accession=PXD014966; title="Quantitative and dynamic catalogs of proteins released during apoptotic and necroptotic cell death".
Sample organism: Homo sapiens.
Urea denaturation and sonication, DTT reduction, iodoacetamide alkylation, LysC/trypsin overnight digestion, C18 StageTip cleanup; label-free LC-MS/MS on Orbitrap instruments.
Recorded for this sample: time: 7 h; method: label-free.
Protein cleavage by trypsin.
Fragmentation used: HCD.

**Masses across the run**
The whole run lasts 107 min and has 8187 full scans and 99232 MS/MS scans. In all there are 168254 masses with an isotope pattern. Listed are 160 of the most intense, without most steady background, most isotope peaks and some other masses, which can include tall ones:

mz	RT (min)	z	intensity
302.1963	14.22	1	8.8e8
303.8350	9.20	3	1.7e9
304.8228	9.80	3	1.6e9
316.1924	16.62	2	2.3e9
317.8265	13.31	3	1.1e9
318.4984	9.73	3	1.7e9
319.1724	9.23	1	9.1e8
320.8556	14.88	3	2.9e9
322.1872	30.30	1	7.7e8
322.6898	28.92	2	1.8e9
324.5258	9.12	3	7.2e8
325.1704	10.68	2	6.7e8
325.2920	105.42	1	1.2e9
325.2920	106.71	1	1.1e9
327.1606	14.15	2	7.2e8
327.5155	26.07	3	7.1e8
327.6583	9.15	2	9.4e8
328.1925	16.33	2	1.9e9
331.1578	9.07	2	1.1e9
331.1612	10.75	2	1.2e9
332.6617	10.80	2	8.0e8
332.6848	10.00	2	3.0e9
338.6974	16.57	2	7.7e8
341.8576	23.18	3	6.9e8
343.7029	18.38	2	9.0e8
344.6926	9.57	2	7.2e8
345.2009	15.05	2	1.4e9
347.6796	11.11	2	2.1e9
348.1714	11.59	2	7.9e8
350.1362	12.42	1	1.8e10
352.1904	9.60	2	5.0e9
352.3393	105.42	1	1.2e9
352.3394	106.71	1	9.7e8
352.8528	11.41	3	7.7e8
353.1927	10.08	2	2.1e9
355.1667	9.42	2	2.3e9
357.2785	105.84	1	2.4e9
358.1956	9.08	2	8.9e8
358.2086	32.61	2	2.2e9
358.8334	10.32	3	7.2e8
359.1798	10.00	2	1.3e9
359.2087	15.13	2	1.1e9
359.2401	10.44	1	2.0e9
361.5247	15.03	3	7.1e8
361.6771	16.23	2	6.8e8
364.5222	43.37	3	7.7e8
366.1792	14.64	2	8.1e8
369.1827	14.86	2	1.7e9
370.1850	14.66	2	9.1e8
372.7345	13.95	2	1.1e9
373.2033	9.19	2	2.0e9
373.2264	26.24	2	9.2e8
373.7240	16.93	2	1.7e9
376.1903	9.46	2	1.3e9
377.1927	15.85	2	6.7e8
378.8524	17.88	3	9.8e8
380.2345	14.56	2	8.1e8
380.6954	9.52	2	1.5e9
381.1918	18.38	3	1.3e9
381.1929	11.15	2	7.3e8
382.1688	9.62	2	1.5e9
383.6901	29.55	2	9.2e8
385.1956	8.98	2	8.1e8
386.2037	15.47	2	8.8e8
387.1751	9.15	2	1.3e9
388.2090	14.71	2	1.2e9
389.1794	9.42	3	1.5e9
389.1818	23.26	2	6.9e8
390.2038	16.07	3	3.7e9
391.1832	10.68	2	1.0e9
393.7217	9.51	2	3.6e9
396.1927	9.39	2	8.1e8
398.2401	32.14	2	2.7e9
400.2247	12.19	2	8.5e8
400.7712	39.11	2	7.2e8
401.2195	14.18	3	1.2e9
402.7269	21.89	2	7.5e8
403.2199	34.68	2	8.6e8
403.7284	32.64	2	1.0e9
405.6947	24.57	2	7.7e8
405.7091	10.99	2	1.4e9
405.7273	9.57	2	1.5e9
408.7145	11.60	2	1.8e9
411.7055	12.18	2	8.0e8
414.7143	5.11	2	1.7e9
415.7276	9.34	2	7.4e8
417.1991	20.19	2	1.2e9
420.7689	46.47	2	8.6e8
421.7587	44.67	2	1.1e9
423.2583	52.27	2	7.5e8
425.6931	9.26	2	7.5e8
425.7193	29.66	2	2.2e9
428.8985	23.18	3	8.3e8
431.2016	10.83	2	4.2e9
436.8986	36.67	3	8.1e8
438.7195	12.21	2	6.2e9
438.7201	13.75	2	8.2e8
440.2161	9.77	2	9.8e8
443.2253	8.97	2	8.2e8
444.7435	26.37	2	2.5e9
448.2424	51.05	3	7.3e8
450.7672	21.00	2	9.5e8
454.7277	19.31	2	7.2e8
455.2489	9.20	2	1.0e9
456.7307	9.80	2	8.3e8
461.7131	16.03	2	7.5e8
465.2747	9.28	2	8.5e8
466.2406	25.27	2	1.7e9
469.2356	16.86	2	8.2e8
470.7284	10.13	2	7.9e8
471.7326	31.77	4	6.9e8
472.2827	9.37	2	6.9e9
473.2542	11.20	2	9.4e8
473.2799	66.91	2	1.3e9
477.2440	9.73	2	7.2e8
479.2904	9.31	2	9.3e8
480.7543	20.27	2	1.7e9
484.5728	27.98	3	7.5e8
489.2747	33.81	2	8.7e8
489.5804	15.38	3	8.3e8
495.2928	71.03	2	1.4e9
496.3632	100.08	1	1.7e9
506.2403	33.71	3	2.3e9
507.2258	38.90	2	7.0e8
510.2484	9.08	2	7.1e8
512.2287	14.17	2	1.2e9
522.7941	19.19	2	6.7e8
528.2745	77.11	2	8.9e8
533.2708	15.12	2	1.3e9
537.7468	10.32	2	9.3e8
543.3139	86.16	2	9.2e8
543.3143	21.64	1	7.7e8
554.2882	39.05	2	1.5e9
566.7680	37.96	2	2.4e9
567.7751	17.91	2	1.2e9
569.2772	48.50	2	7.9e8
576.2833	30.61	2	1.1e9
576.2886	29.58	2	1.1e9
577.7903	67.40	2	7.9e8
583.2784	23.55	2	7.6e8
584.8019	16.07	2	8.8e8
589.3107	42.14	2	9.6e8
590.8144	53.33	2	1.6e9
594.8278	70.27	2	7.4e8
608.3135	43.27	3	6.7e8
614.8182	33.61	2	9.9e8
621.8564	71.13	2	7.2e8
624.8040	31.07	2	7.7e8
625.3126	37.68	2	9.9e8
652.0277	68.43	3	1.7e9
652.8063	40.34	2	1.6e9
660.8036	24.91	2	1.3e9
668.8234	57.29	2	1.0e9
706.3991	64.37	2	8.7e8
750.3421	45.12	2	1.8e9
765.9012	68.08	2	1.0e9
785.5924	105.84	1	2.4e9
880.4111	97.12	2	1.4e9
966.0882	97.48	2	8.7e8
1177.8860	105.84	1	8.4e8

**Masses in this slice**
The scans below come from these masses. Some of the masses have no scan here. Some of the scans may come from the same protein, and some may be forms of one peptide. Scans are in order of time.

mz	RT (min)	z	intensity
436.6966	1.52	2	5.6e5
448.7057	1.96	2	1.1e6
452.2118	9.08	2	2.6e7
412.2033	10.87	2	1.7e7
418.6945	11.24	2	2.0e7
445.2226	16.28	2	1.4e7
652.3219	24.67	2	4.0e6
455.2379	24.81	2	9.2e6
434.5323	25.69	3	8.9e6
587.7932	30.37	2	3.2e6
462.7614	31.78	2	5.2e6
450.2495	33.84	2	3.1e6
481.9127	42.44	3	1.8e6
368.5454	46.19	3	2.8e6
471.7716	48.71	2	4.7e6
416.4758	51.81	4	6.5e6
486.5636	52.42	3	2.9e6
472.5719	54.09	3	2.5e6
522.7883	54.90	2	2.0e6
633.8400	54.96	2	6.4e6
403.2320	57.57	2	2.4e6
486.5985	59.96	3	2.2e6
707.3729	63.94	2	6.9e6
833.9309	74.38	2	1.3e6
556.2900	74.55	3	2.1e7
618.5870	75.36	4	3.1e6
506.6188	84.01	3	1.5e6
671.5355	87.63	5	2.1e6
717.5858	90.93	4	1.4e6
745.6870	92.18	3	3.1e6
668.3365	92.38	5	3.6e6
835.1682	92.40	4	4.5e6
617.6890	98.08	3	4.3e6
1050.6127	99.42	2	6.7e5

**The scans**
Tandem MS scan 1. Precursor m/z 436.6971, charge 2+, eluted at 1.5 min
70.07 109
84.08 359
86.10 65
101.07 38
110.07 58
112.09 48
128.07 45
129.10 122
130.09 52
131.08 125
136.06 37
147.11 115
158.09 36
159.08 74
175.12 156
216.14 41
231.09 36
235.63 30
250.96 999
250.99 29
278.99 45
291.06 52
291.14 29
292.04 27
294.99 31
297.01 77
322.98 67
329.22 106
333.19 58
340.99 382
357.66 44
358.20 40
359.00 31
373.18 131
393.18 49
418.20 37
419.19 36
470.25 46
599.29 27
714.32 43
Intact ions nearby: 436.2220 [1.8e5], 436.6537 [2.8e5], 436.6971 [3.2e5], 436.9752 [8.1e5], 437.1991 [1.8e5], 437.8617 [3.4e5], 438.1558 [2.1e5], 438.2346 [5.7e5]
What each peak is: 175.12 [y1]; 333.19 [y3]; 470.25 [y4]; 235.63 [y4^2]; 599.29 [y5]; 714.32 [y6]; 357.66 [y6^2]; 393.18 [y7^2]; 159.08 [b2]; 158.09 [y1-17]; 291.14 [y5-18^2]; 131.08 [a2]; 110.07 [Imm-H]; 112.09 [Imm-R-17]
Proposed sequence: SADEHTGR (confidence 99%)
Source protein: Protein adenylyltransferase SelO, mitochondrial (SELENOO, Q9BVL4)

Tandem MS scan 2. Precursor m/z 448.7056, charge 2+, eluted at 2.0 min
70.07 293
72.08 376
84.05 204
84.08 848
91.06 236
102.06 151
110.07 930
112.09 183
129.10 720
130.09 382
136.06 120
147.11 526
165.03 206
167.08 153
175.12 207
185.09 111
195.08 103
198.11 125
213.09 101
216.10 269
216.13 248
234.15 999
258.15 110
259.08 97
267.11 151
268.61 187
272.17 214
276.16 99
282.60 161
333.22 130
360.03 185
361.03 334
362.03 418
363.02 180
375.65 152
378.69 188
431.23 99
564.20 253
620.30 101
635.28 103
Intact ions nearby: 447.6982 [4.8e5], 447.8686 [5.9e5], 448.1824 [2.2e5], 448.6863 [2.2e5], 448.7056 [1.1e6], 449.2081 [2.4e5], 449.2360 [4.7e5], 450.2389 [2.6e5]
What each peak is: 147.11 [y1]; 234.15 [y2]; 333.22 [y3]; 267.11 [b2]; 564.20 [b4]; 282.60 [b4^2]; 375.65 [b6^2]; 129.10 [y1-18]; 130.09 [y1-17]; 216.13 [y2-18]; 72.08 [Imm-V]; 84.05 [Imm-E-18]; 84.08 [Imm-K-17]; 102.06 [Imm-E]; 110.07 [Imm-H]
Proposed sequence: HEC[+57.0215]HVSK (confidence 98%)
Source protein: Protein TASOR (TASOR, Q9UK61)

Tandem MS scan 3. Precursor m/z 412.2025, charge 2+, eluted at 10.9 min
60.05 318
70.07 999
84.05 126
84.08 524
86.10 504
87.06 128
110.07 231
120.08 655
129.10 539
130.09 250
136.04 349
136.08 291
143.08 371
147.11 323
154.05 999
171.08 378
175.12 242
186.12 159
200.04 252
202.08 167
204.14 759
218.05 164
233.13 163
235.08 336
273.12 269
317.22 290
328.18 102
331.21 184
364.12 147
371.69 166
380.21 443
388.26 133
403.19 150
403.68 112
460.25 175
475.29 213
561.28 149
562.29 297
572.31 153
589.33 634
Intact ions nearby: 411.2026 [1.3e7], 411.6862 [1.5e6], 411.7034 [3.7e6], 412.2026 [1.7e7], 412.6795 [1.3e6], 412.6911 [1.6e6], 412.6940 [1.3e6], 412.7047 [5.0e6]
What each peak is: 147.11 [y1]; 204.14 [y2]; 317.22 [y3]; 388.26 [y4]; 475.29 [y5]; 589.33 [y6]; 235.08 [b2]; 129.10 [y1-18]; 130.09 [y1-17]; 186.12 [y2-18]; 572.31 [y6-17]; 171.08 [b2-64]; 60.05 [a1]; 380.21 [parent-64^2]; 273.12 [int. NSA]; 84.08 [Imm-K-17]; 86.10 [Imm-L/I]; 87.06 [Imm-N]
Proposed sequence: SM[+15.9949]NSALGK (confidence 99%)
Source protein: Aminoacyl tRNA synthase complex-interacting multifunctional protein 2 (AIMP2, Q13155)

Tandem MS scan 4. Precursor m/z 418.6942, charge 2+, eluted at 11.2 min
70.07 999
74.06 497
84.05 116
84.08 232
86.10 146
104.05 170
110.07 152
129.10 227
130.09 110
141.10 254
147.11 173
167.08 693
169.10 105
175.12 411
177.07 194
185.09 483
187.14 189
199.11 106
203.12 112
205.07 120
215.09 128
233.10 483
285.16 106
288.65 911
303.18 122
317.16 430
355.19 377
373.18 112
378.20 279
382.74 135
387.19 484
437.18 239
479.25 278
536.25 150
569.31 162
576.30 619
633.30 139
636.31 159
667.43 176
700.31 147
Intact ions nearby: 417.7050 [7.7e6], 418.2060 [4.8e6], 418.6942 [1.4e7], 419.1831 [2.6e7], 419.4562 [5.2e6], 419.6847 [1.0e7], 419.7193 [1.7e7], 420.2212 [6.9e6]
What each peak is: 147.11 [y1]; 378.20 [y4]; 479.25 [y5]; 576.30 [y6]; 288.65 [y6^2]; 129.10 [y1-18]; 130.09 [y1-17]; 233.10 [a2]; 70.07 [Imm-P]; 74.06 [Imm-T]; 84.05 [Imm-E-18]; 84.08 [Imm-K-17]; 104.05 [Imm-M]
Proposed sequence: EMPTSGSK (confidence 99%)
Source protein: Bifunctional glutamate/proline--tRNA ligase (EPRS1, P07814)

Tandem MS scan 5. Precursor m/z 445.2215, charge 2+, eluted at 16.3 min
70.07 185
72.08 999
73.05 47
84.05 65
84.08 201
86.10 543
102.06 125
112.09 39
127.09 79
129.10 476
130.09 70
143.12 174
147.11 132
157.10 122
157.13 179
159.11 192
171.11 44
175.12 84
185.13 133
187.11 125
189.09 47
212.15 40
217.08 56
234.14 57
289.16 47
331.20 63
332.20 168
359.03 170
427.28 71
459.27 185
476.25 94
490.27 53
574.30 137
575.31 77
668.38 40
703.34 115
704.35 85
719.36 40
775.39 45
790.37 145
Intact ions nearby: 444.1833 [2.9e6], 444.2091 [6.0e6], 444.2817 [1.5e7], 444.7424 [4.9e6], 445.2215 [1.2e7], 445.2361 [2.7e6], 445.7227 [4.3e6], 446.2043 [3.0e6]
What each peak is: 175.12 [y1]; 289.16 [y2]; 459.27 [y4]; 574.30 [y5]; 703.34 [y6]; 790.37 [y7]; 187.11 [b2]; 159.11 [a2]; 143.12 [int. GI-28]; 171.11 [int. GI]; 189.09 [int. SE-28]; 217.08 [int. SE]; 72.08 [Imm-V]; 84.05 [Imm-E-18]; 86.10 [Imm-L/I]; 102.06 [Imm-E]; 112.09 [Imm-R-17]
Proposed sequence: VSEDGINR (confidence 99%)
Source protein: Alpha- and gamma-adaptin-binding protein p34 (AAGAB, Q6PD74)

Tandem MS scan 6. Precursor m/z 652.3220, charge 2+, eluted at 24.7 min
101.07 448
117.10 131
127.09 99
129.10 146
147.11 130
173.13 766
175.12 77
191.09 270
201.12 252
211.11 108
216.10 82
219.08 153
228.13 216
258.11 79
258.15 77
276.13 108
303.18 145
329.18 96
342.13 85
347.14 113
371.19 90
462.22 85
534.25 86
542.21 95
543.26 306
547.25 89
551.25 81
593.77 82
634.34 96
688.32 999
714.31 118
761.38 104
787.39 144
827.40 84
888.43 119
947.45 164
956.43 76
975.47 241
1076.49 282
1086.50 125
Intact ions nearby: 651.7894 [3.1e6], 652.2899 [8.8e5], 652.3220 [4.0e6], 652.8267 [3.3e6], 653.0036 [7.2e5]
What each peak is: 147.11 [y1]; 462.22 [y4]; 688.32 [y6]; 787.39 [y7]; 888.43 [y8]; 975.47 [y9]; 201.12 [b2]; 329.18 [b3]; 129.10 [y1-18]; 258.15 [y2-18]; 1086.50 [y10-17]; 543.26 [y10-18^2]; 173.13 [a2]; 216.10 [int. QS]; 228.13 [int. VQ]; 342.13 [int. PED]; 542.21 [int. PEDAE]; 101.07 [Imm-Q]
Proposed sequence: TVQSTVPEDAEK (confidence 99%)
Source protein: Dedicator of cytokinesis protein 11 (DOCK11, Q5JSL3)

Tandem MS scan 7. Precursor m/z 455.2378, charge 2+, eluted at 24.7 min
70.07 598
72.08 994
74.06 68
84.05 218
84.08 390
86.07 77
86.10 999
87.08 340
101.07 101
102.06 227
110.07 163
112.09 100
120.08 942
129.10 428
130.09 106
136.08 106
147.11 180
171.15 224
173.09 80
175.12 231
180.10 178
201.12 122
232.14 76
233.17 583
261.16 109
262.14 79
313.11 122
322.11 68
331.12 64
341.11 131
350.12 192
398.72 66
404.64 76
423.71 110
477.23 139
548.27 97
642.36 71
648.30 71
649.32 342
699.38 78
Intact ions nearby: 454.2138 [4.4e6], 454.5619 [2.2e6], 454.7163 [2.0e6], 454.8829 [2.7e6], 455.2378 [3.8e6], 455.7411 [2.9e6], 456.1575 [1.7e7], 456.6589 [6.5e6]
What each peak is: 147.11 [y1]; 262.14 [y2]; 477.23 [y4]; 548.27 [y5]; 649.32 [y6]; 261.16 [b2]; 129.10 [y1-18]; 130.09 [y1-17]; 233.17 [a2]; 331.12 [int. SQD]; 74.06 [Imm-T]; 84.05 [Imm-Q-17]; 84.08 [Imm-K-17]; 86.10 [Imm-L/I]; 101.07 [Imm-Q]; 120.08 [Imm-F]
Proposed sequence: FLTASQDK (confidence 99%)
Source protein: Mixed lineage kinase domain-like protein (MLKL, Q8NB16)

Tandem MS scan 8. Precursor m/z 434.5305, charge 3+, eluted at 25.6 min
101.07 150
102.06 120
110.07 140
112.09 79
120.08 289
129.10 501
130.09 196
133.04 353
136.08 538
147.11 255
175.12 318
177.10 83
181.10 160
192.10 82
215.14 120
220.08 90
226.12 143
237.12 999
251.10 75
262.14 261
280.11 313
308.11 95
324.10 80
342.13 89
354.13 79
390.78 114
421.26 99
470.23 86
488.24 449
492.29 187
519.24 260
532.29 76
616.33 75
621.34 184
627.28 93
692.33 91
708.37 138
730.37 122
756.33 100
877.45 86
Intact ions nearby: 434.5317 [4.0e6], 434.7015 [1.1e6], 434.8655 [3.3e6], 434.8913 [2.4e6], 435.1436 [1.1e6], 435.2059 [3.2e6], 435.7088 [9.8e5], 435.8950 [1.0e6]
What each peak is: 147.11 [y1]; 262.14 [y2]; 488.24 [y4]; 616.33 [y5]; 730.37 [y6]; 877.45 [y7]; 519.24 [y8^2]; 129.10 [y1-18]; 130.09 [y1-17]; 470.23 [y4-18]; 237.12 [a2]; 280.11 [int. C[+57.0215]F-28]; 308.11 [int. C[+57.0215]F]; 324.10 [int. YC[+57.0215]]; 342.13 [int. PED]; 102.06 [Imm-E]; 120.08 [Imm-F]; 133.04 [Imm-C(cam)]; 136.08 [Imm-Y]
Proposed sequence: TYC[+57.0215]FNKPEDK (confidence 90%)
Source protein: Ubiquitin-ribosomal protein eS31 fusion protein (RPS27A, P62979)

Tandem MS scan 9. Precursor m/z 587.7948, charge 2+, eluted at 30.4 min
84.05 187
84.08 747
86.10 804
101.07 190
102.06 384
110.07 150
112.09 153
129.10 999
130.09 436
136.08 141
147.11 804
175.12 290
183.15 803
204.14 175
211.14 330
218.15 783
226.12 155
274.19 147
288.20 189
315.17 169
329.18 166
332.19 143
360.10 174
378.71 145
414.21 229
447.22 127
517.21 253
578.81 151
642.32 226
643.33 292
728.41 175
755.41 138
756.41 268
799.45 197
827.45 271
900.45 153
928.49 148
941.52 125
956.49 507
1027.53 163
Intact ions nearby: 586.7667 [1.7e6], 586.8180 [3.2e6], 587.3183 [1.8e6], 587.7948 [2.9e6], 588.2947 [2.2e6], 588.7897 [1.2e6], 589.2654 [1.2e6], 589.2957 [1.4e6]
What each peak is: 147.11 [y1]; 204.14 [y2]; 332.19 [y3]; 447.22 [y4]; 211.14 [b2]; 129.10 [y1-18]; 130.09 [y1-17]; 315.17 [y3-17]; 900.45 [y8-64]; 183.15 [a2]; 84.05 [Imm-E-18]; 84.08 [Imm-K-17]; 86.10 [Imm-L/I]; 101.07 [Imm-Q]; 102.06 [Imm-E]
Proposed sequence: PLEM[+15.9949]LQDQGK (confidence 99%)
Source protein: Mixed lineage kinase domain-like protein (MLKL, Q8NB16)

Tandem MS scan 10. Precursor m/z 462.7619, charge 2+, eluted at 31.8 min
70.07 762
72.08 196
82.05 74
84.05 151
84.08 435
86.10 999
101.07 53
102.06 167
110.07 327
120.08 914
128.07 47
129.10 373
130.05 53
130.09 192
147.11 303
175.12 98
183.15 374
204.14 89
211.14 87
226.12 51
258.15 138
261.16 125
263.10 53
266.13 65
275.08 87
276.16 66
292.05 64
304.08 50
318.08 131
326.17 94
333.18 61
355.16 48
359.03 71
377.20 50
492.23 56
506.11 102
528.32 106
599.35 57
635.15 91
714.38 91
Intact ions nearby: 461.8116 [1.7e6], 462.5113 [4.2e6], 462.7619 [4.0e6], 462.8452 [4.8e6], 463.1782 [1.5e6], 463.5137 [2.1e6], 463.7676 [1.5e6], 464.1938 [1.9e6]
What each peak is: 147.11 [y1]; 261.16 [y2]; 528.32 [y5]; 599.35 [y6]; 714.38 [y7]; 211.14 [b2]; 326.17 [b3]; 129.10 [y1-18]; 130.09 [y1-17]; 183.15 [a2]; 355.16 [int. DAPA]; 70.07 [Imm-P]; 72.08 [Imm-V]; 84.08 [Imm-K-17]; 86.10 [Imm-L/I]
Proposed sequence: PLDAPAVNK (confidence 99%)
Source protein: Protein Wiz (WIZ, O95785)

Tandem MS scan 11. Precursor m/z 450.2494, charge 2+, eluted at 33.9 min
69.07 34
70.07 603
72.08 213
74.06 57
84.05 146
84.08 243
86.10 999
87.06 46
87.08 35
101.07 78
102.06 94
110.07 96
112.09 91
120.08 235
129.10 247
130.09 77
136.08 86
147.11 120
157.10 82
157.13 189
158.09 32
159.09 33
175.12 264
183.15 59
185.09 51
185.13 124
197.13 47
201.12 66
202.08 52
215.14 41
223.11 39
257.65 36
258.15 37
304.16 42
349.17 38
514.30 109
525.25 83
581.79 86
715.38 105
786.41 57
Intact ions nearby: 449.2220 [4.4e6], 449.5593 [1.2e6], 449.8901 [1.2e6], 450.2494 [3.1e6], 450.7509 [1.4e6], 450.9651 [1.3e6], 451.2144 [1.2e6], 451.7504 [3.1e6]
What each peak is: 175.12 [y1]; 304.16 [y2]; 514.30 [y4]; 257.65 [y4^2]; 715.38 [y6]; 786.41 [y7]; 185.13 [b2]; 158.09 [y1-17]; 157.13 [a2]; 202.08 [int. SN]; 70.07 [Imm-P]; 84.05 [Imm-E-18]; 86.10 [Imm-L/I]; 87.06 [Imm-N]; 102.06 [Imm-E]; 112.09 [Imm-R-17]
Proposed sequence: IASNPLER (confidence 99%)
Source protein: Protein TASOR (TASOR, Q9UK61)

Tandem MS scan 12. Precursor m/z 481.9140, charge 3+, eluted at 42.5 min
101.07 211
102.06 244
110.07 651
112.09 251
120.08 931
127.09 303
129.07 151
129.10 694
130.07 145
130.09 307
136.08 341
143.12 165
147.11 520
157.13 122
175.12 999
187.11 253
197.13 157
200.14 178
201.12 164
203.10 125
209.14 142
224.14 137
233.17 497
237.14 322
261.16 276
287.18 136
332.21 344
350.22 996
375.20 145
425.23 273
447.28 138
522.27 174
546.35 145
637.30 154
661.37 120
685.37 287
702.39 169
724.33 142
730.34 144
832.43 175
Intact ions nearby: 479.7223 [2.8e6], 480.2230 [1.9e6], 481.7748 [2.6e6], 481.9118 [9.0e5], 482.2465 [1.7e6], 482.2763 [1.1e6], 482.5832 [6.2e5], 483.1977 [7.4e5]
What each peak is: 147.11 [y1]; 261.16 [y2]; 375.20 [y3]; 522.27 [y4]; 637.30 [y5]; 724.33 [y6]; 237.14 [b2]; 350.22 [b3]; 447.28 [b4]; 224.14 [b4^2]; 546.35 [b5]; 129.10 [y1-18]; 130.09 [y1-17]; 332.21 [b3-18]; 702.39 [b7-18]; 209.14 [a2]; 187.11 [int. VS]; 197.13 [int. PV]; 110.07 [Imm-H]; 120.08 [Imm-F]
Proposed sequence: HVIPVSSSDFNNK (confidence 99%)
Source protein: Protein TASOR (TASOR, Q9UK61)

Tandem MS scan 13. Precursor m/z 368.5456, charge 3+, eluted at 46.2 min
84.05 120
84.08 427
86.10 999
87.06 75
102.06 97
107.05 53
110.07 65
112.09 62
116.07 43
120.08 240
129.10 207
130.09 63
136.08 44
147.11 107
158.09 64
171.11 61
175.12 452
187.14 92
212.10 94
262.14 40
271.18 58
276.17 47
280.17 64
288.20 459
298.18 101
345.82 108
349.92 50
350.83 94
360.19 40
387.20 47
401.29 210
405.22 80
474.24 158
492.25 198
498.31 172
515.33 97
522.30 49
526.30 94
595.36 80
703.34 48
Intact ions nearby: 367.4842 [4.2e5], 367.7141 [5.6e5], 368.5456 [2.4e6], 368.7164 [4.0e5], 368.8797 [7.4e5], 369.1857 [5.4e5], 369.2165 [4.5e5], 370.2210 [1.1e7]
What each peak is: 175.12 [y1]; 288.20 [y2]; 401.29 [y3]; 515.33 [y4]; 276.17 [b2]; 405.22 [b3]; 492.25 [b4]; 703.34 [b6]; 158.09 [y1-17]; 271.18 [y2-17]; 498.31 [y4-17]; 595.36 [y5-17]; 298.18 [y5-17^2]; 387.20 [b3-18]; 474.24 [b4-18]; 212.10 [int. PN]; 84.05 [Imm-E-18]; 84.08 [Imm-K-17]; 86.10 [Imm-L/I]; 87.06 [Imm-N]; 102.06 [Imm-E]; 112.09 [Imm-R-17]; 120.08 [Imm-F]
Proposed sequence: KFESPNILR (confidence 99%)
Source protein: Mixed lineage kinase domain-like protein (MLKL, Q8NB16)

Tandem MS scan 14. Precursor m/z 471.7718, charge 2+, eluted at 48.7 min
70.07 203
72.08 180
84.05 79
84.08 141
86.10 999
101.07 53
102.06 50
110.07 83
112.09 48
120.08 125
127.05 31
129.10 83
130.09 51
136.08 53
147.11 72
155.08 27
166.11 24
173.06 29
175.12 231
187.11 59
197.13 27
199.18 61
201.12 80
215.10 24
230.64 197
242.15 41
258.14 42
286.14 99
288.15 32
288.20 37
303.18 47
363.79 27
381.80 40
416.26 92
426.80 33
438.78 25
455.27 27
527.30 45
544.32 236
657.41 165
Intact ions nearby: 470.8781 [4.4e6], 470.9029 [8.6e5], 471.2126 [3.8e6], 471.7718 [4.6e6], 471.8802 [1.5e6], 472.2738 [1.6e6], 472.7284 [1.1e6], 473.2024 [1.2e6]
What each peak is: 175.12 [y1]; 303.18 [y2]; 416.26 [y3]; 544.32 [y4]; 657.41 [y5]; 173.06 [b2]; 286.14 [b3]; 527.30 [y4-17]; 258.14 [a3]; 242.15 [int. IQ]; 84.05 [Imm-Q-17]; 86.10 [Imm-L/I]; 101.07 [Imm-Q]; 112.09 [Imm-R-17]
Proposed sequence: GDIIQLQR (confidence 99%)
Source protein: Bifunctional glutamate/proline--tRNA ligase (EPRS1, P07814)

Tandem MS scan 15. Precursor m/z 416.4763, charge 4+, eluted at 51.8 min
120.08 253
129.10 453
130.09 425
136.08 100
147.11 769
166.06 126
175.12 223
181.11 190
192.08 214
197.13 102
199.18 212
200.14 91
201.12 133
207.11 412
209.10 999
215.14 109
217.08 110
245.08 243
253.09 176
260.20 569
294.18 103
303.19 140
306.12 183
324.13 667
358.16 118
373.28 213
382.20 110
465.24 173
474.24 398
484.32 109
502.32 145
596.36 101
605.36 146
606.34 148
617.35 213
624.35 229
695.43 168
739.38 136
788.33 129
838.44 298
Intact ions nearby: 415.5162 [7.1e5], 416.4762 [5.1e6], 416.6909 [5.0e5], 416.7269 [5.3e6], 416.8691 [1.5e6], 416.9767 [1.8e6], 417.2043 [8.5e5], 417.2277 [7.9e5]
What each peak is: 147.11 [y1]; 260.20 [y2]; 373.28 [y3]; 502.32 [y4]; 617.35 [y5]; 209.10 [b2]; 324.13 [b3]; 382.20 [b7^2]; 474.24 [b9^2]; 129.10 [y1-18]; 130.09 [y1-17]; 484.32 [y4-18]; 306.12 [b3-18]; 465.24 [b9-18^2]; 181.11 [a2]; 217.08 [int. DE-28]; 245.08 [int. DE]; 253.09 [int. HD]; 358.16 [int. DEI]; 624.35 [int. PSVRPS]
Proposed sequence: AHDPSVRPSVDEILK (confidence 99%)
Source protein: Mixed lineage kinase domain-like protein (MLKL, Q8NB16)

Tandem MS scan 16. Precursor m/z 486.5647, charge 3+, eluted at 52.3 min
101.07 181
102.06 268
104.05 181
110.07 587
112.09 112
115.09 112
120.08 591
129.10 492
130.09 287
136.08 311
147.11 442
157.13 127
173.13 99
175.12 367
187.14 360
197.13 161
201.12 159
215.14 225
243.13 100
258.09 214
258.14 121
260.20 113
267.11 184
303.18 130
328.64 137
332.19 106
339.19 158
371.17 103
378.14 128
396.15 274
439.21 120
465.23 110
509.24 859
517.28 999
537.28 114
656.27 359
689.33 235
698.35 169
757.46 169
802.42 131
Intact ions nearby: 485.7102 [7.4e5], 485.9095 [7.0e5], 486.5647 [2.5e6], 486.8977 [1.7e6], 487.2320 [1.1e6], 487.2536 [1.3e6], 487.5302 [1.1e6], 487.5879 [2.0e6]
What each peak is: 147.11 [y1]; 260.20 [y2]; 517.28 [y4]; 689.33 [y6]; 802.42 [y7]; 267.11 [b2]; 396.15 [b3]; 509.24 [b4]; 656.27 [b5]; 328.64 [b5^2]; 129.10 [y1-18]; 130.09 [y1-17]; 378.14 [b3-18]; 465.23 [parent-64^3]; 215.14 [int. EL-28]; 243.13 [int. EL]; 258.09 [int. PC[+57.0215]]; 371.17 [int. PC[+57.0215]L]; 102.06 [Imm-E]; 104.05 [Imm-M]; 110.07 [Imm-H]
Proposed sequence: HEELM[+15.9949]LGDPC[+57.0215]LK (confidence 99%)
Source protein: Bifunctional glutamate/proline--tRNA ligase (EPRS1, P07814)

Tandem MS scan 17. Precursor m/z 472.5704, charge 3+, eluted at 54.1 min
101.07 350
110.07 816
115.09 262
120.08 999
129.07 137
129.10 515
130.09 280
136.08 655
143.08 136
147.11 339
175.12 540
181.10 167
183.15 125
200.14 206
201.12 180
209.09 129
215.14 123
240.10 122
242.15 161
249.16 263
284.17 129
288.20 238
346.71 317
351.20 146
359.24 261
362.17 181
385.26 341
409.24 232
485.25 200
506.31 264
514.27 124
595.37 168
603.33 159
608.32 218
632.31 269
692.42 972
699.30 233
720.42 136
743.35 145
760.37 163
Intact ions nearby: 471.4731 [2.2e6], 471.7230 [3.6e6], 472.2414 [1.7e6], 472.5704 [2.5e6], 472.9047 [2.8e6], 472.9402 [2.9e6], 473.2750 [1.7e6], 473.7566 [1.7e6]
What each peak is: 175.12 [y1]; 288.20 [y2]; 359.24 [y3]; 506.31 [y4]; 699.30 [b5]; 603.33 [y5-17]; 120.08 [Imm-F]; 136.08 [Imm-Y]
Proposed sequence: KYEYDPNFAIR (confidence 99%)
Source protein: 5'-nucleotidase domain-containing protein 3 (NT5DC3, Q86UY8)

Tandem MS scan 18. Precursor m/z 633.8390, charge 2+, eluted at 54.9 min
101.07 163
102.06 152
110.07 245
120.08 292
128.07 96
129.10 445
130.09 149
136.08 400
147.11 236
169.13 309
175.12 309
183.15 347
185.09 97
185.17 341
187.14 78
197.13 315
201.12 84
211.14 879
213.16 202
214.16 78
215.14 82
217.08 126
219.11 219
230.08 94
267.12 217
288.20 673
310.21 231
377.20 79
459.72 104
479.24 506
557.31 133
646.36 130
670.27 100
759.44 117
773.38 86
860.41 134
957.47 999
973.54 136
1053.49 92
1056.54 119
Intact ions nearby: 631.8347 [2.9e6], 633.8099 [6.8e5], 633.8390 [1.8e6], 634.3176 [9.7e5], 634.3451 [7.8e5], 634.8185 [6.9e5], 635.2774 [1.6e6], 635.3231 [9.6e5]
What each peak is: 175.12 [y1]; 288.20 [y2]; 557.31 [y5]; 773.38 [y7]; 860.41 [y8]; 957.47 [y9]; 479.24 [y9^2]; 1056.54 [y10]; 211.14 [b2]; 310.21 [b3]; 183.15 [a2]; 169.13 [int. PV-28]; 185.09 [int. PS]; 197.13 [int. PV]; 217.08 [int. SE]; 102.06 [Imm-E]
Proposed sequence: LPVPSSEGPDLR (confidence 99%)
Source protein: Leukocyte-specific transcript 1 protein (LST1, O00453)

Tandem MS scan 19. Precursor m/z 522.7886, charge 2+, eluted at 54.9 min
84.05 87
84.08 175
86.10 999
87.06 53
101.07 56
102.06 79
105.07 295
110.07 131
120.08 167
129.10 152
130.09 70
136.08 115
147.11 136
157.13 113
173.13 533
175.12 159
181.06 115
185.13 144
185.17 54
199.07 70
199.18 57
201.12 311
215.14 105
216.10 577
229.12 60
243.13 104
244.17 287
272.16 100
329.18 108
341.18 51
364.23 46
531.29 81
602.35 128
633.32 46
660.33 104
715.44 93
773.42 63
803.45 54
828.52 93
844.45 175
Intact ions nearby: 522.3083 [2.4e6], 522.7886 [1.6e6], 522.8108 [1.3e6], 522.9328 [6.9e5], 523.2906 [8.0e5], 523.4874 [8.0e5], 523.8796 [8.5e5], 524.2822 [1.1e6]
What each peak is: 175.12 [y1]; 531.29 [y4]; 660.33 [y5]; 773.42 [y6]; 844.45 [y7]; 201.12 [b2]; 272.16 [b3]; 173.13 [a2]; 244.17 [a3]; 157.13 [int. IA-28]; 185.13 [int. IA]; 215.14 [int. LE-28]; 243.13 [int. LE]; 84.05 [Imm-E-18]; 86.10 [Imm-L/I]; 87.06 [Imm-N]; 102.06 [Imm-E]
Proposed sequence: SIALELNER (confidence 99%)
Source protein: Dedicator of cytokinesis protein 11 (DOCK11, Q5JSL3)

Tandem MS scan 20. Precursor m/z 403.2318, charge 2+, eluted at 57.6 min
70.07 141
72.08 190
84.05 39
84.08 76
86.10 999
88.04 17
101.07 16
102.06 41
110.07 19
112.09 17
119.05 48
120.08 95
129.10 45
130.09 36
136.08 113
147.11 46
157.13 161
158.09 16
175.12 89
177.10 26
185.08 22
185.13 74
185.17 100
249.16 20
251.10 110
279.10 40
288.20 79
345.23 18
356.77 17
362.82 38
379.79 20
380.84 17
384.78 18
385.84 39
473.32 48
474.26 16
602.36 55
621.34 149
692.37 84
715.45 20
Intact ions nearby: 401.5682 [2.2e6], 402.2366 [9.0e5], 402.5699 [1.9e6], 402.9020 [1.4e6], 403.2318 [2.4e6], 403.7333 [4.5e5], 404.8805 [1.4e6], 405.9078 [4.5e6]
What each peak is: 175.12 [y1]; 288.20 [y2]; 621.34 [y5]; 692.37 [y6]; 185.13 [b2]; 158.09 [y1-17]; 157.13 [a2]; 84.05 [Imm-E-18]; 86.10 [Imm-L/I]; 102.06 [Imm-E]; 112.09 [Imm-R-17]; 120.08 [Imm-F]
Proposed sequence: LAGFELR (confidence 98%)
Source protein: Mixed lineage kinase domain-like protein (MLKL, Q8NB16)

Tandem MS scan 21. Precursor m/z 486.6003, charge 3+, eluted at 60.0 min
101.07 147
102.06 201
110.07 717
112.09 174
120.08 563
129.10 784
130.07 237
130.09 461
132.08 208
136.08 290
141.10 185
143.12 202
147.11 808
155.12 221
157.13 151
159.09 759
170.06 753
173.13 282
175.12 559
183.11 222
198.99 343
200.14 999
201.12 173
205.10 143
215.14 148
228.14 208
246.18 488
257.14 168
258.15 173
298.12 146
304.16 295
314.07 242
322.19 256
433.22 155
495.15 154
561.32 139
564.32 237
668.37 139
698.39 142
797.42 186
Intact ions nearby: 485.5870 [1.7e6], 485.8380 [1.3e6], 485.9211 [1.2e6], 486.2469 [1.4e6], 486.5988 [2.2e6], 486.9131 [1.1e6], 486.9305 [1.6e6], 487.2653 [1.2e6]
What each peak is: 147.11 [y1]; 561.32 [y5]; 698.39 [y6]; 228.14 [b2]; 129.10 [y1-18]; 130.09 [y1-17]; 258.15 [y2-18]; 130.07 [y2-17^2]; 200.14 [a2]; 102.06 [Imm-E]; 110.07 [Imm-H]; 120.08 [Imm-F]
Proposed sequence: NISAINFHSVVEK (confidence 90%)
Source protein: Protein TASOR (TASOR, Q9UK61)

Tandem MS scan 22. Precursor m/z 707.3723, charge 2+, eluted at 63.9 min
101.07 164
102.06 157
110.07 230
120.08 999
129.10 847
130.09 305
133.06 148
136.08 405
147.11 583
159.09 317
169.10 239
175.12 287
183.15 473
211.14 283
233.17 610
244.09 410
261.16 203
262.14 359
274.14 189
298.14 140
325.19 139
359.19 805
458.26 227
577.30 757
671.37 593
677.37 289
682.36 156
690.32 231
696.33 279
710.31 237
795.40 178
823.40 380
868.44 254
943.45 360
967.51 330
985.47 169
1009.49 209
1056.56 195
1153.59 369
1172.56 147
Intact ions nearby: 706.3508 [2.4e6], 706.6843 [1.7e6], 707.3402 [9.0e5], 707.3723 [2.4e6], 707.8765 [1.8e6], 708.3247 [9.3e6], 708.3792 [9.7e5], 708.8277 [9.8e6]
What each peak is: 147.11 [y1]; 262.14 [y2]; 359.19 [y3]; 458.26 [y4]; 943.45 [y8]; 1153.59 [y10]; 577.30 [y10^2]; 261.16 [b2]; 129.10 [y1-18]; 130.09 [y1-17]; 233.17 [a2]; 183.15 [int. PL-28]; 211.14 [int. PL]; 325.19 [int. PLN]; 696.33 [int. PLNQQD]; 101.07 [Imm-Q]; 120.08 [Imm-F]
Proposed sequence: LFPLNQQDVPDK (confidence 99%)
Source protein: Translation initiation factor eIF2B subunit alpha (EIF2B1, Q14232)
Probably mixed in: DQYSVIFESGDR [z=2] - 175.12 [y1]; 244.09 [b2]; 710.31 [y6]; 823.40 [y7]; 1009.49 [y9]; 1172.56 [y10]

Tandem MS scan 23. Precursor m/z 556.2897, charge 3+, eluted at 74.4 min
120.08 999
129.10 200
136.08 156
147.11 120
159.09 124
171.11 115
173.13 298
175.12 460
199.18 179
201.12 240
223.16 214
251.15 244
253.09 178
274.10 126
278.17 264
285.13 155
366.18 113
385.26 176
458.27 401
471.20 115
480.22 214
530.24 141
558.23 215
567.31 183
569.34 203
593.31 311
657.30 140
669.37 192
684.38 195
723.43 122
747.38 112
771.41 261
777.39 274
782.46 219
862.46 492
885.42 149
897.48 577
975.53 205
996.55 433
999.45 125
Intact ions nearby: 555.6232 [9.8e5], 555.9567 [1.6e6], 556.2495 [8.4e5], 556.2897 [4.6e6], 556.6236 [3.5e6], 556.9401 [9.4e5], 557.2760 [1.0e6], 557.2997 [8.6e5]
What each peak is: 175.12 [y1]; 458.27 [y4]; 278.17 [y5^2]; 669.37 [y6]; 782.46 [y7]; 897.48 [y8]; 996.55 [y9]; 567.31 [y10^2]; 777.39 [y14^2]; 201.12 [b2]; 885.42 [b8]; 173.13 [a2]; 285.13 [int. FH]; 471.20 [int. ADFH]; 120.08 [Imm-F]
Proposed sequence: ISADFHVDLNPPSVR (confidence 99%)
Source protein: Dedicator of cytokinesis protein 11 (DOCK11, Q5JSL3)
Probably mixed in: DHINLPGFSGQNPLR [z=3] - 253.09 [b2]; 366.18 [b3]; 385.26 [y3]; 480.22 [b4]; 593.31 [b5]; 684.38 [y6]; 747.38 [b7]; 771.41 [y7]

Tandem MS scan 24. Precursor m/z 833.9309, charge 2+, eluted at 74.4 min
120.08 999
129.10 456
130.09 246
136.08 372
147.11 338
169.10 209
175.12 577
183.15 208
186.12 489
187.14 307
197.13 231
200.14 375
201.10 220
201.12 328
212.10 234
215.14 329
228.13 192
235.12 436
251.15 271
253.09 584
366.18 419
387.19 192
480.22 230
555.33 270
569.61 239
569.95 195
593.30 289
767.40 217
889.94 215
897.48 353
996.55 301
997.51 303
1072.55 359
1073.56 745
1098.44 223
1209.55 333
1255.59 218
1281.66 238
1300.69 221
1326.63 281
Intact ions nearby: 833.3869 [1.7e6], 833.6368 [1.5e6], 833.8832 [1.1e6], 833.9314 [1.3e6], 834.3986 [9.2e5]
The same neutral mass as scan 23, at another charge and at about the same time. Recurring here: that scan's b2, y1, y8 and y9.
What each peak is: 175.12 [y1]; 555.33 [y5]; 897.48 [y8]; 996.55 [y9]; 201.12 [b2]; 387.19 [b4]; 120.08 [Imm-F]
Proposed sequence: ISADFHVDLNPPSVR (confidence 90%)
Source protein: Dedicator of cytokinesis protein 11 (DOCK11, Q5JSL3)
Probably mixed in: NVQAEEMVEFSSGLK [z=2] - 147.11 [y1]; 767.40 [y7]; 997.51 [y9]; 1255.59 [y11]; 1326.63 [y12]

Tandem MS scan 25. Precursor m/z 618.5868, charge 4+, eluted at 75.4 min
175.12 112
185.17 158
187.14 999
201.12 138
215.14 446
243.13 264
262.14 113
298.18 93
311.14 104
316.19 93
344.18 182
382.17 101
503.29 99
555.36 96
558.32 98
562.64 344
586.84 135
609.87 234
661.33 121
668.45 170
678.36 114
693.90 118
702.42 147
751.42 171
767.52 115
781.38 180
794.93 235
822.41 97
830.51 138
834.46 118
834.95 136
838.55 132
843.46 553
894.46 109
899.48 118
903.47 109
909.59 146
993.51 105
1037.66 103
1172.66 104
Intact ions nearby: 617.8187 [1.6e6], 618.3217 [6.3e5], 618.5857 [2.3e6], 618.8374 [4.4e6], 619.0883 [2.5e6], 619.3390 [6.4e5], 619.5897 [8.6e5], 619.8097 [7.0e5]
What each peak is: 262.14 [y2]; 503.29 [y4]; 702.42 [y6]; 830.51 [y7]; 1172.66 [y10]; 586.84 [y10^2]; 693.90 [y12^2]; 751.42 [y13^2]; 794.93 [y14^2]; 843.46 [y15^2]; 562.64 [y15^3]; 215.14 [b2]; 316.19 [b3]; 558.32 [b5]; 834.46 [y15-18^2]; 834.95 [y15-17^2]; 899.48 [y16-17^2]; 298.18 [b3-18]; 187.14 [a2]; 243.13 [int. LE]; 344.18 [int. TLE]
Proposed sequence: TITLEVEPSDTIENVKAKIQDK (confidence 99%)
Source protein: Ubiquitin-ribosomal protein eS31 fusion protein (RPS27A, P62979) (or a close relative)

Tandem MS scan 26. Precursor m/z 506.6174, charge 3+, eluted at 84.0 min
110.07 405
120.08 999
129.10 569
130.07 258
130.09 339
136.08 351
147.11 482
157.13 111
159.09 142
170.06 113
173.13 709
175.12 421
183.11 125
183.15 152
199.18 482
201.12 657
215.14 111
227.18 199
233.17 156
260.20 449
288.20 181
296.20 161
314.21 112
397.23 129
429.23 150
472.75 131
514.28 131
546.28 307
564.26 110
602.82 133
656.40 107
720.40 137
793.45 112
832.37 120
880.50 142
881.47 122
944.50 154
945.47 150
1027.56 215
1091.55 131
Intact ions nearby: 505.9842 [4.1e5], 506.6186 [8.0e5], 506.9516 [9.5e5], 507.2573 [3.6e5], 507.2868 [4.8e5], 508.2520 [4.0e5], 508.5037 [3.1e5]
What each peak is: 147.11 [y1]; 260.20 [y2]; 720.40 [y6]; 429.23 [y7^2]; 944.50 [y8]; 472.75 [y8^2]; 546.28 [y9^2]; 602.82 [y10^2]; 201.12 [b2]; 314.21 [b3]; 129.10 [y1-18]; 130.09 [y1-17]; 656.40 [y6-64]; 397.23 [y7-64^2]; 1027.56 [y9-64]; 514.28 [y9-64^2]; 183.11 [b2-18]; 296.20 [b3-18]; 173.13 [a2]; 199.18 [int. LI-28]; 227.18 [int. LI]; 110.07 [Imm-H]; 120.08 [Imm-F]
Proposed sequence: LSLIFSHM[+15.9949]LAELK (confidence 90%); else LSLIFSHM[+15.9949]LAEIK (confidence 10%)
Source protein: E3 ubiquitin-protein ligase CBL (CBL, P22681) (or a close relative)

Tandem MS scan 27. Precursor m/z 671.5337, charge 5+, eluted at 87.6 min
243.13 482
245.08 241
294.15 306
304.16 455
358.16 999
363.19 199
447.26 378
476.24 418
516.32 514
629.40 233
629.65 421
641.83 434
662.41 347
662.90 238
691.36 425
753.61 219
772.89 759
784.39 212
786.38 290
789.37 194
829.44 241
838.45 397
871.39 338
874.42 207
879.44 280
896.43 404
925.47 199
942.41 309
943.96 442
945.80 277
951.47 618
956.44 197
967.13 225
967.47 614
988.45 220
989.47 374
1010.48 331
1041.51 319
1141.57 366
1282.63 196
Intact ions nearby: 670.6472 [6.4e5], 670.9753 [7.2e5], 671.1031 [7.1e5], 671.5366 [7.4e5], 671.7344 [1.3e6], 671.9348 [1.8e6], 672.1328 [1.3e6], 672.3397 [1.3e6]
What each peak is: 294.15 [y2]; 784.39 [y6]; 988.45 [y16^2]; 967.13 [y24^3]; 956.44 [y16-64^2]; 967.47 [y24^3 isotope]
Proposed sequence: VILEDVAM[+15.9949]LHIKPDQFTYTSDHFETIM[+15.9949]K (confidence 60%); else anything else (confidence 40%)
Source protein: Bifunctional glutamate/proline--tRNA ligase (EPRS1, P07814), if the peptide is right

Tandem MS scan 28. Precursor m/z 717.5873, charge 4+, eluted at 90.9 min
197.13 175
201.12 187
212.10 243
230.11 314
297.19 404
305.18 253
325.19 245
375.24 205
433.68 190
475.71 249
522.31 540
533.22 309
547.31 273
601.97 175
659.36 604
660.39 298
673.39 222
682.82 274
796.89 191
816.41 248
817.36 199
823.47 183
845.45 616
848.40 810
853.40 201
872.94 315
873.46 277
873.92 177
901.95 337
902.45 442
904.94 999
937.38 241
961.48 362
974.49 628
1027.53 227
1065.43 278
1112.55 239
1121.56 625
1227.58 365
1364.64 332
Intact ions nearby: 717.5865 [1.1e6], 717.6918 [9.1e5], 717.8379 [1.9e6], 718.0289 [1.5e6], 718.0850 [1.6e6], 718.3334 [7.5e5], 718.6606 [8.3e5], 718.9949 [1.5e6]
What each peak is: 375.24 [y3]; 522.31 [y4]; 659.36 [y5]; 845.45 [y6]; 974.49 [y7]; 1121.56 [y8]; 796.89 [y12^2]; 901.95 [y14^2]; 433.68 [b7^2]; 937.38 [b8]; 1065.43 [b9]; 533.22 [b9^2]; 902.45 [y14^2 isotope]
Proposed sequence: DPTDHYHAQPLEDNLFEWHFTVR (confidence 99%)
Source protein: Ubiquitin-conjugating enzyme E2 J1 (UBE2J1, Q9Y385)
Probably mixed in: AGTLIM[+15.9949]ALHDSSDYLLESAK [z=3] - 230.11 [b3]; 305.18 [y3]; 547.31 [y5]; 1112.55 [y10]; 1227.58 [y11]; 1364.64 [y12]

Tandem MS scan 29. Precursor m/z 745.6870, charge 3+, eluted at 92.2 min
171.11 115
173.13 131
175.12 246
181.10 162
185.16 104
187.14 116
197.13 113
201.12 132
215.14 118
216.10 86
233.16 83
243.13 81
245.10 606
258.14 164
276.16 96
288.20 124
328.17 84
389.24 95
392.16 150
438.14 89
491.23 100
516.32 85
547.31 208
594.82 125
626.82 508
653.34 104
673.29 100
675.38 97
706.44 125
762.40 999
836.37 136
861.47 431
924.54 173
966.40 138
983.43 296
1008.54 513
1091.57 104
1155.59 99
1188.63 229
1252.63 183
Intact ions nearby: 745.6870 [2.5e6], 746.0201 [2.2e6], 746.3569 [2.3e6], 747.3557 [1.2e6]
What each peak is: 276.16 [y2]; 389.24 [y3]; 547.31 [y5]; 675.38 [y6]; 762.40 [y7]; 861.47 [y8]; 1008.54 [y9]; 1155.59 [y10]; 1252.63 [y11]; 626.82 [y11^2]; 171.11 [b2]; 673.29 [b6]; 836.37 [b7]; 983.43 [b8]; 258.14 [y2-18]; 1091.57 [y10-64]; 1188.63 [y11-64]; 594.82 [y11-64^2]; 966.40 [b8-17]; 215.14 [int. LE-28]; 216.10 [int. SQ]; 243.13 [int. LE]; 245.10 [int. PM[+15.9949]]; 392.16 [int. FPM[+15.9949]]; 438.14 [int. NC[+57.0215]Y]; 491.23 [int. PM[+15.9949]FV]
Proposed sequence: LGVENC[+57.0215]YFPM[+15.9949]FVSQSALEK (confidence 99%)
Source protein: Bifunctional glutamate/proline--tRNA ligase (EPRS1, P07814)

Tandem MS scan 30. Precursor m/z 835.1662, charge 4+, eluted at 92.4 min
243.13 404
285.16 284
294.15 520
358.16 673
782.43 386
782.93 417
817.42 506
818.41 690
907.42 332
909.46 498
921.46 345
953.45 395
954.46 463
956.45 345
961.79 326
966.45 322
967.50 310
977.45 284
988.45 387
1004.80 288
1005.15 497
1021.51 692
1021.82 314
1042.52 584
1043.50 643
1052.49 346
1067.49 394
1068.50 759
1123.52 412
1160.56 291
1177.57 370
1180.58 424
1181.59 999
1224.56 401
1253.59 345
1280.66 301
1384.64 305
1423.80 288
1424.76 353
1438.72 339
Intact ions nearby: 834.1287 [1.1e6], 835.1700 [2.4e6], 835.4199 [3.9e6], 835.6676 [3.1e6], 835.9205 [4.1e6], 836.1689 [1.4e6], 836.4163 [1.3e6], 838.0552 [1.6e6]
What each peak is: 294.15 [y2]; 921.46 [y7]; 1123.52 [y9]; 1224.56 [y10]; 988.45 [y16^2]; 1052.49 [y17^2]; 1177.57 [y19^2]; 961.79 [y24^3]; 1004.80 [y25^3]; 1042.52 [y26^3]; 1160.56 [y10-64]; 956.45 [y16-64^2]; 1043.50 [y17-18^2]; 967.50 [b17-17^2]; 358.16 [int. LED]
Proposed sequence: VILEDVAMLHIKPDQFTYTSDHFETIM[+15.9949]K (confidence 90%)
Source protein: Bifunctional glutamate/proline--tRNA ligase (EPRS1, P07814)

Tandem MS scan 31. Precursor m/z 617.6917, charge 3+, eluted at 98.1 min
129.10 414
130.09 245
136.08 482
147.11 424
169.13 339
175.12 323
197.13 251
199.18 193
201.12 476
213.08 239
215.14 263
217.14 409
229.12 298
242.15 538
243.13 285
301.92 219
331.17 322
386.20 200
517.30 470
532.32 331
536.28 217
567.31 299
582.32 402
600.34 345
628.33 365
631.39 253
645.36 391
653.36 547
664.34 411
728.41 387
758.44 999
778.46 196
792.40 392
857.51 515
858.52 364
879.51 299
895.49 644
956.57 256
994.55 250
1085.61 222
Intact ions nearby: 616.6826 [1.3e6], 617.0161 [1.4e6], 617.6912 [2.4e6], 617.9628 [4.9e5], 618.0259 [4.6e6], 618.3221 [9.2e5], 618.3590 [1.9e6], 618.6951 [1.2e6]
What each peak is: none made
Proposed sequence: unassigned

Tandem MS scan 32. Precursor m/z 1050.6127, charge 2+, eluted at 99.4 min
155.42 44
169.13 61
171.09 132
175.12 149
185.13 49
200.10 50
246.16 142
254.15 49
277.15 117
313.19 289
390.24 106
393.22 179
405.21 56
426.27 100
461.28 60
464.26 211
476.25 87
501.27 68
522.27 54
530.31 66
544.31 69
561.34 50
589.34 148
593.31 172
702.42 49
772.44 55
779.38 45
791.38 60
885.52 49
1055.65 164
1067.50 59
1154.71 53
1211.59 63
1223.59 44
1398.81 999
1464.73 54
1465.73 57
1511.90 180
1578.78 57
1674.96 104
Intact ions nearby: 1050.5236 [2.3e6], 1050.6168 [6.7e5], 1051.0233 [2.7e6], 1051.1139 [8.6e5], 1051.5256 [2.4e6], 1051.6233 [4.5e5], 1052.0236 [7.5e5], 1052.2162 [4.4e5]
What each peak is: 175.12 [y1]; 530.31 [y4]; 772.44 [y6]; 885.52 [y7]; 1398.81 [y12]; 1511.90 [y13]; 1674.96 [y14]; 185.13 [b2]; 313.19 [b3]; 426.27 [b4]; 589.34 [b5]; 702.42 [b6]; 561.34 [a5]; 200.10 [int. AQ]; 277.15 [int. LY]; 390.24 [int. LYL]; 405.21 [int. QLY]; 476.25 [int. AQLY]
Proposed sequence: IAQLYLPFVGLLLENIQR (confidence 99%)
Source protein: Dedicator of cytokinesis protein 11 (DOCK11, Q5JSL3)

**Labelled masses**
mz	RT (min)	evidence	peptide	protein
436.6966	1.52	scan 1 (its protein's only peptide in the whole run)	SADEHTGR	SELENOO (rests on one peptide)
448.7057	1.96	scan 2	HEC[+57.0215]HVSK	TASOR
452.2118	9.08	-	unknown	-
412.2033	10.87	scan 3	SM[+15.9949]NSALGK	AIMP2
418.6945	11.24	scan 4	EMPTSGSK	EPRS1
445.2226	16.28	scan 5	VSEDGINR	AAGAB
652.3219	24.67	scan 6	TVQSTVPEDAEK	DOCK11
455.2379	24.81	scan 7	FLTASQDK	MLKL
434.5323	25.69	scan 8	TYC[+57.0215]FNKPEDK	RPS27A
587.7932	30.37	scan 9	PLEM[+15.9949]LQDQGK	MLKL
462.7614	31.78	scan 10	PLDAPAVNK	WIZ
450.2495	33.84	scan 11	IASNPLER	TASOR
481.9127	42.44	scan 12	HVIPVSSSDFNNK	TASOR
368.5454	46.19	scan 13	KFESPNILR	MLKL
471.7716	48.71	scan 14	GDIIQLQR	EPRS1
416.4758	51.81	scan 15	AHDPSVRPSVDEILK	MLKL
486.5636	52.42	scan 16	HEELM[+15.9949]LGDPC[+57.0215]LK	EPRS1
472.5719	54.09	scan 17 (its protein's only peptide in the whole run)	KYEYDPNFAIR	NT5DC3 (rests on one peptide)
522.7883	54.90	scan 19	SIALELNER	DOCK11
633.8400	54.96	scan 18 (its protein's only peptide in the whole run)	LPVPSSEGPDLR	LST1 (rests on one peptide)
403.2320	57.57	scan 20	LAGFELR	MLKL
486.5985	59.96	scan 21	NISAINFHSVVEK	TASOR
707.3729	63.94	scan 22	LFPLNQQDVPDK	EIF2B1
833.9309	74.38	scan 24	ISADFHVDLNPPSVR	DOCK11
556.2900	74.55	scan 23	ISADFHVDLNPPSVR	DOCK11
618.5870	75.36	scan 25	TITLEVEPSDTIENVKAKIQDK	RPS27A (or a close relative)
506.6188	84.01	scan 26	LSLIFSHM[+15.9949]LAELK	CBL (or a close relative)
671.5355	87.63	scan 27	VILEDVAM[+15.9949]LHIKPDQFTYTSDHFETIM[+15.9949]K (uncertain)	EPRS1, if the peptide is right
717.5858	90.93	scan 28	DPTDHYHAQPLEDNLFEWHFTVR	UBE2J1
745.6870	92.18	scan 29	LGVENC[+57.0215]YFPM[+15.9949]FVSQSALEK	EPRS1
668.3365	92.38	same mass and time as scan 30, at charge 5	VILEDVAMLHIKPDQFTYTSDHFETIM[+15.9949]K	EPRS1
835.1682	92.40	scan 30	VILEDVAMLHIKPDQFTYTSDHFETIM[+15.9949]K	EPRS1
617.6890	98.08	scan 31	unknown	-
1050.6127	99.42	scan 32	IAQLYLPFVGLLLENIQR	DOCK11

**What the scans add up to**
- Scans 2, 11, 12 and 21: 4 peptides of Protein TASOR (TASOR, Q9UK61). These scans cover residues 275-281, 544-556 and 1111-1131 of its 1670 residues.
- Scans 4, 14, 16, 29 and 30: 5 peptides of Bifunctional glutamate/proline--tRNA ligase (EPRS1, P07814). These scans cover residues 251-278, 651-662, 667-674, 709-716 and 1071-1089 of its 1512 residues. Scan 27 may belong here too.
- Scans 6, 19, 23, 24 and 32: 4 peptides of Dedicator of cytokinesis protein 11 (DOCK11, Q5JSL3). These scans cover residues 83-94, 411-425, 1163-1180 and 1995-2003 of its 2073 residues.
- Scans 7, 9, 13, 15 and 20: 5 peptides of Mixed lineage kinase domain-like protein (MLKL, Q8NB16). These scans cover residues 41-50, 88-95, 256-264, 347-353 and 450-464 of its 471 residues.
- Scans 8 and 25: 2 peptides of Ubiquitin-ribosomal protein eS31 fusion protein (RPS27A, P62979). These scans cover residues 12-33 and 147-156 of its 156 residues. 1 of the peptides could also come from a close relative.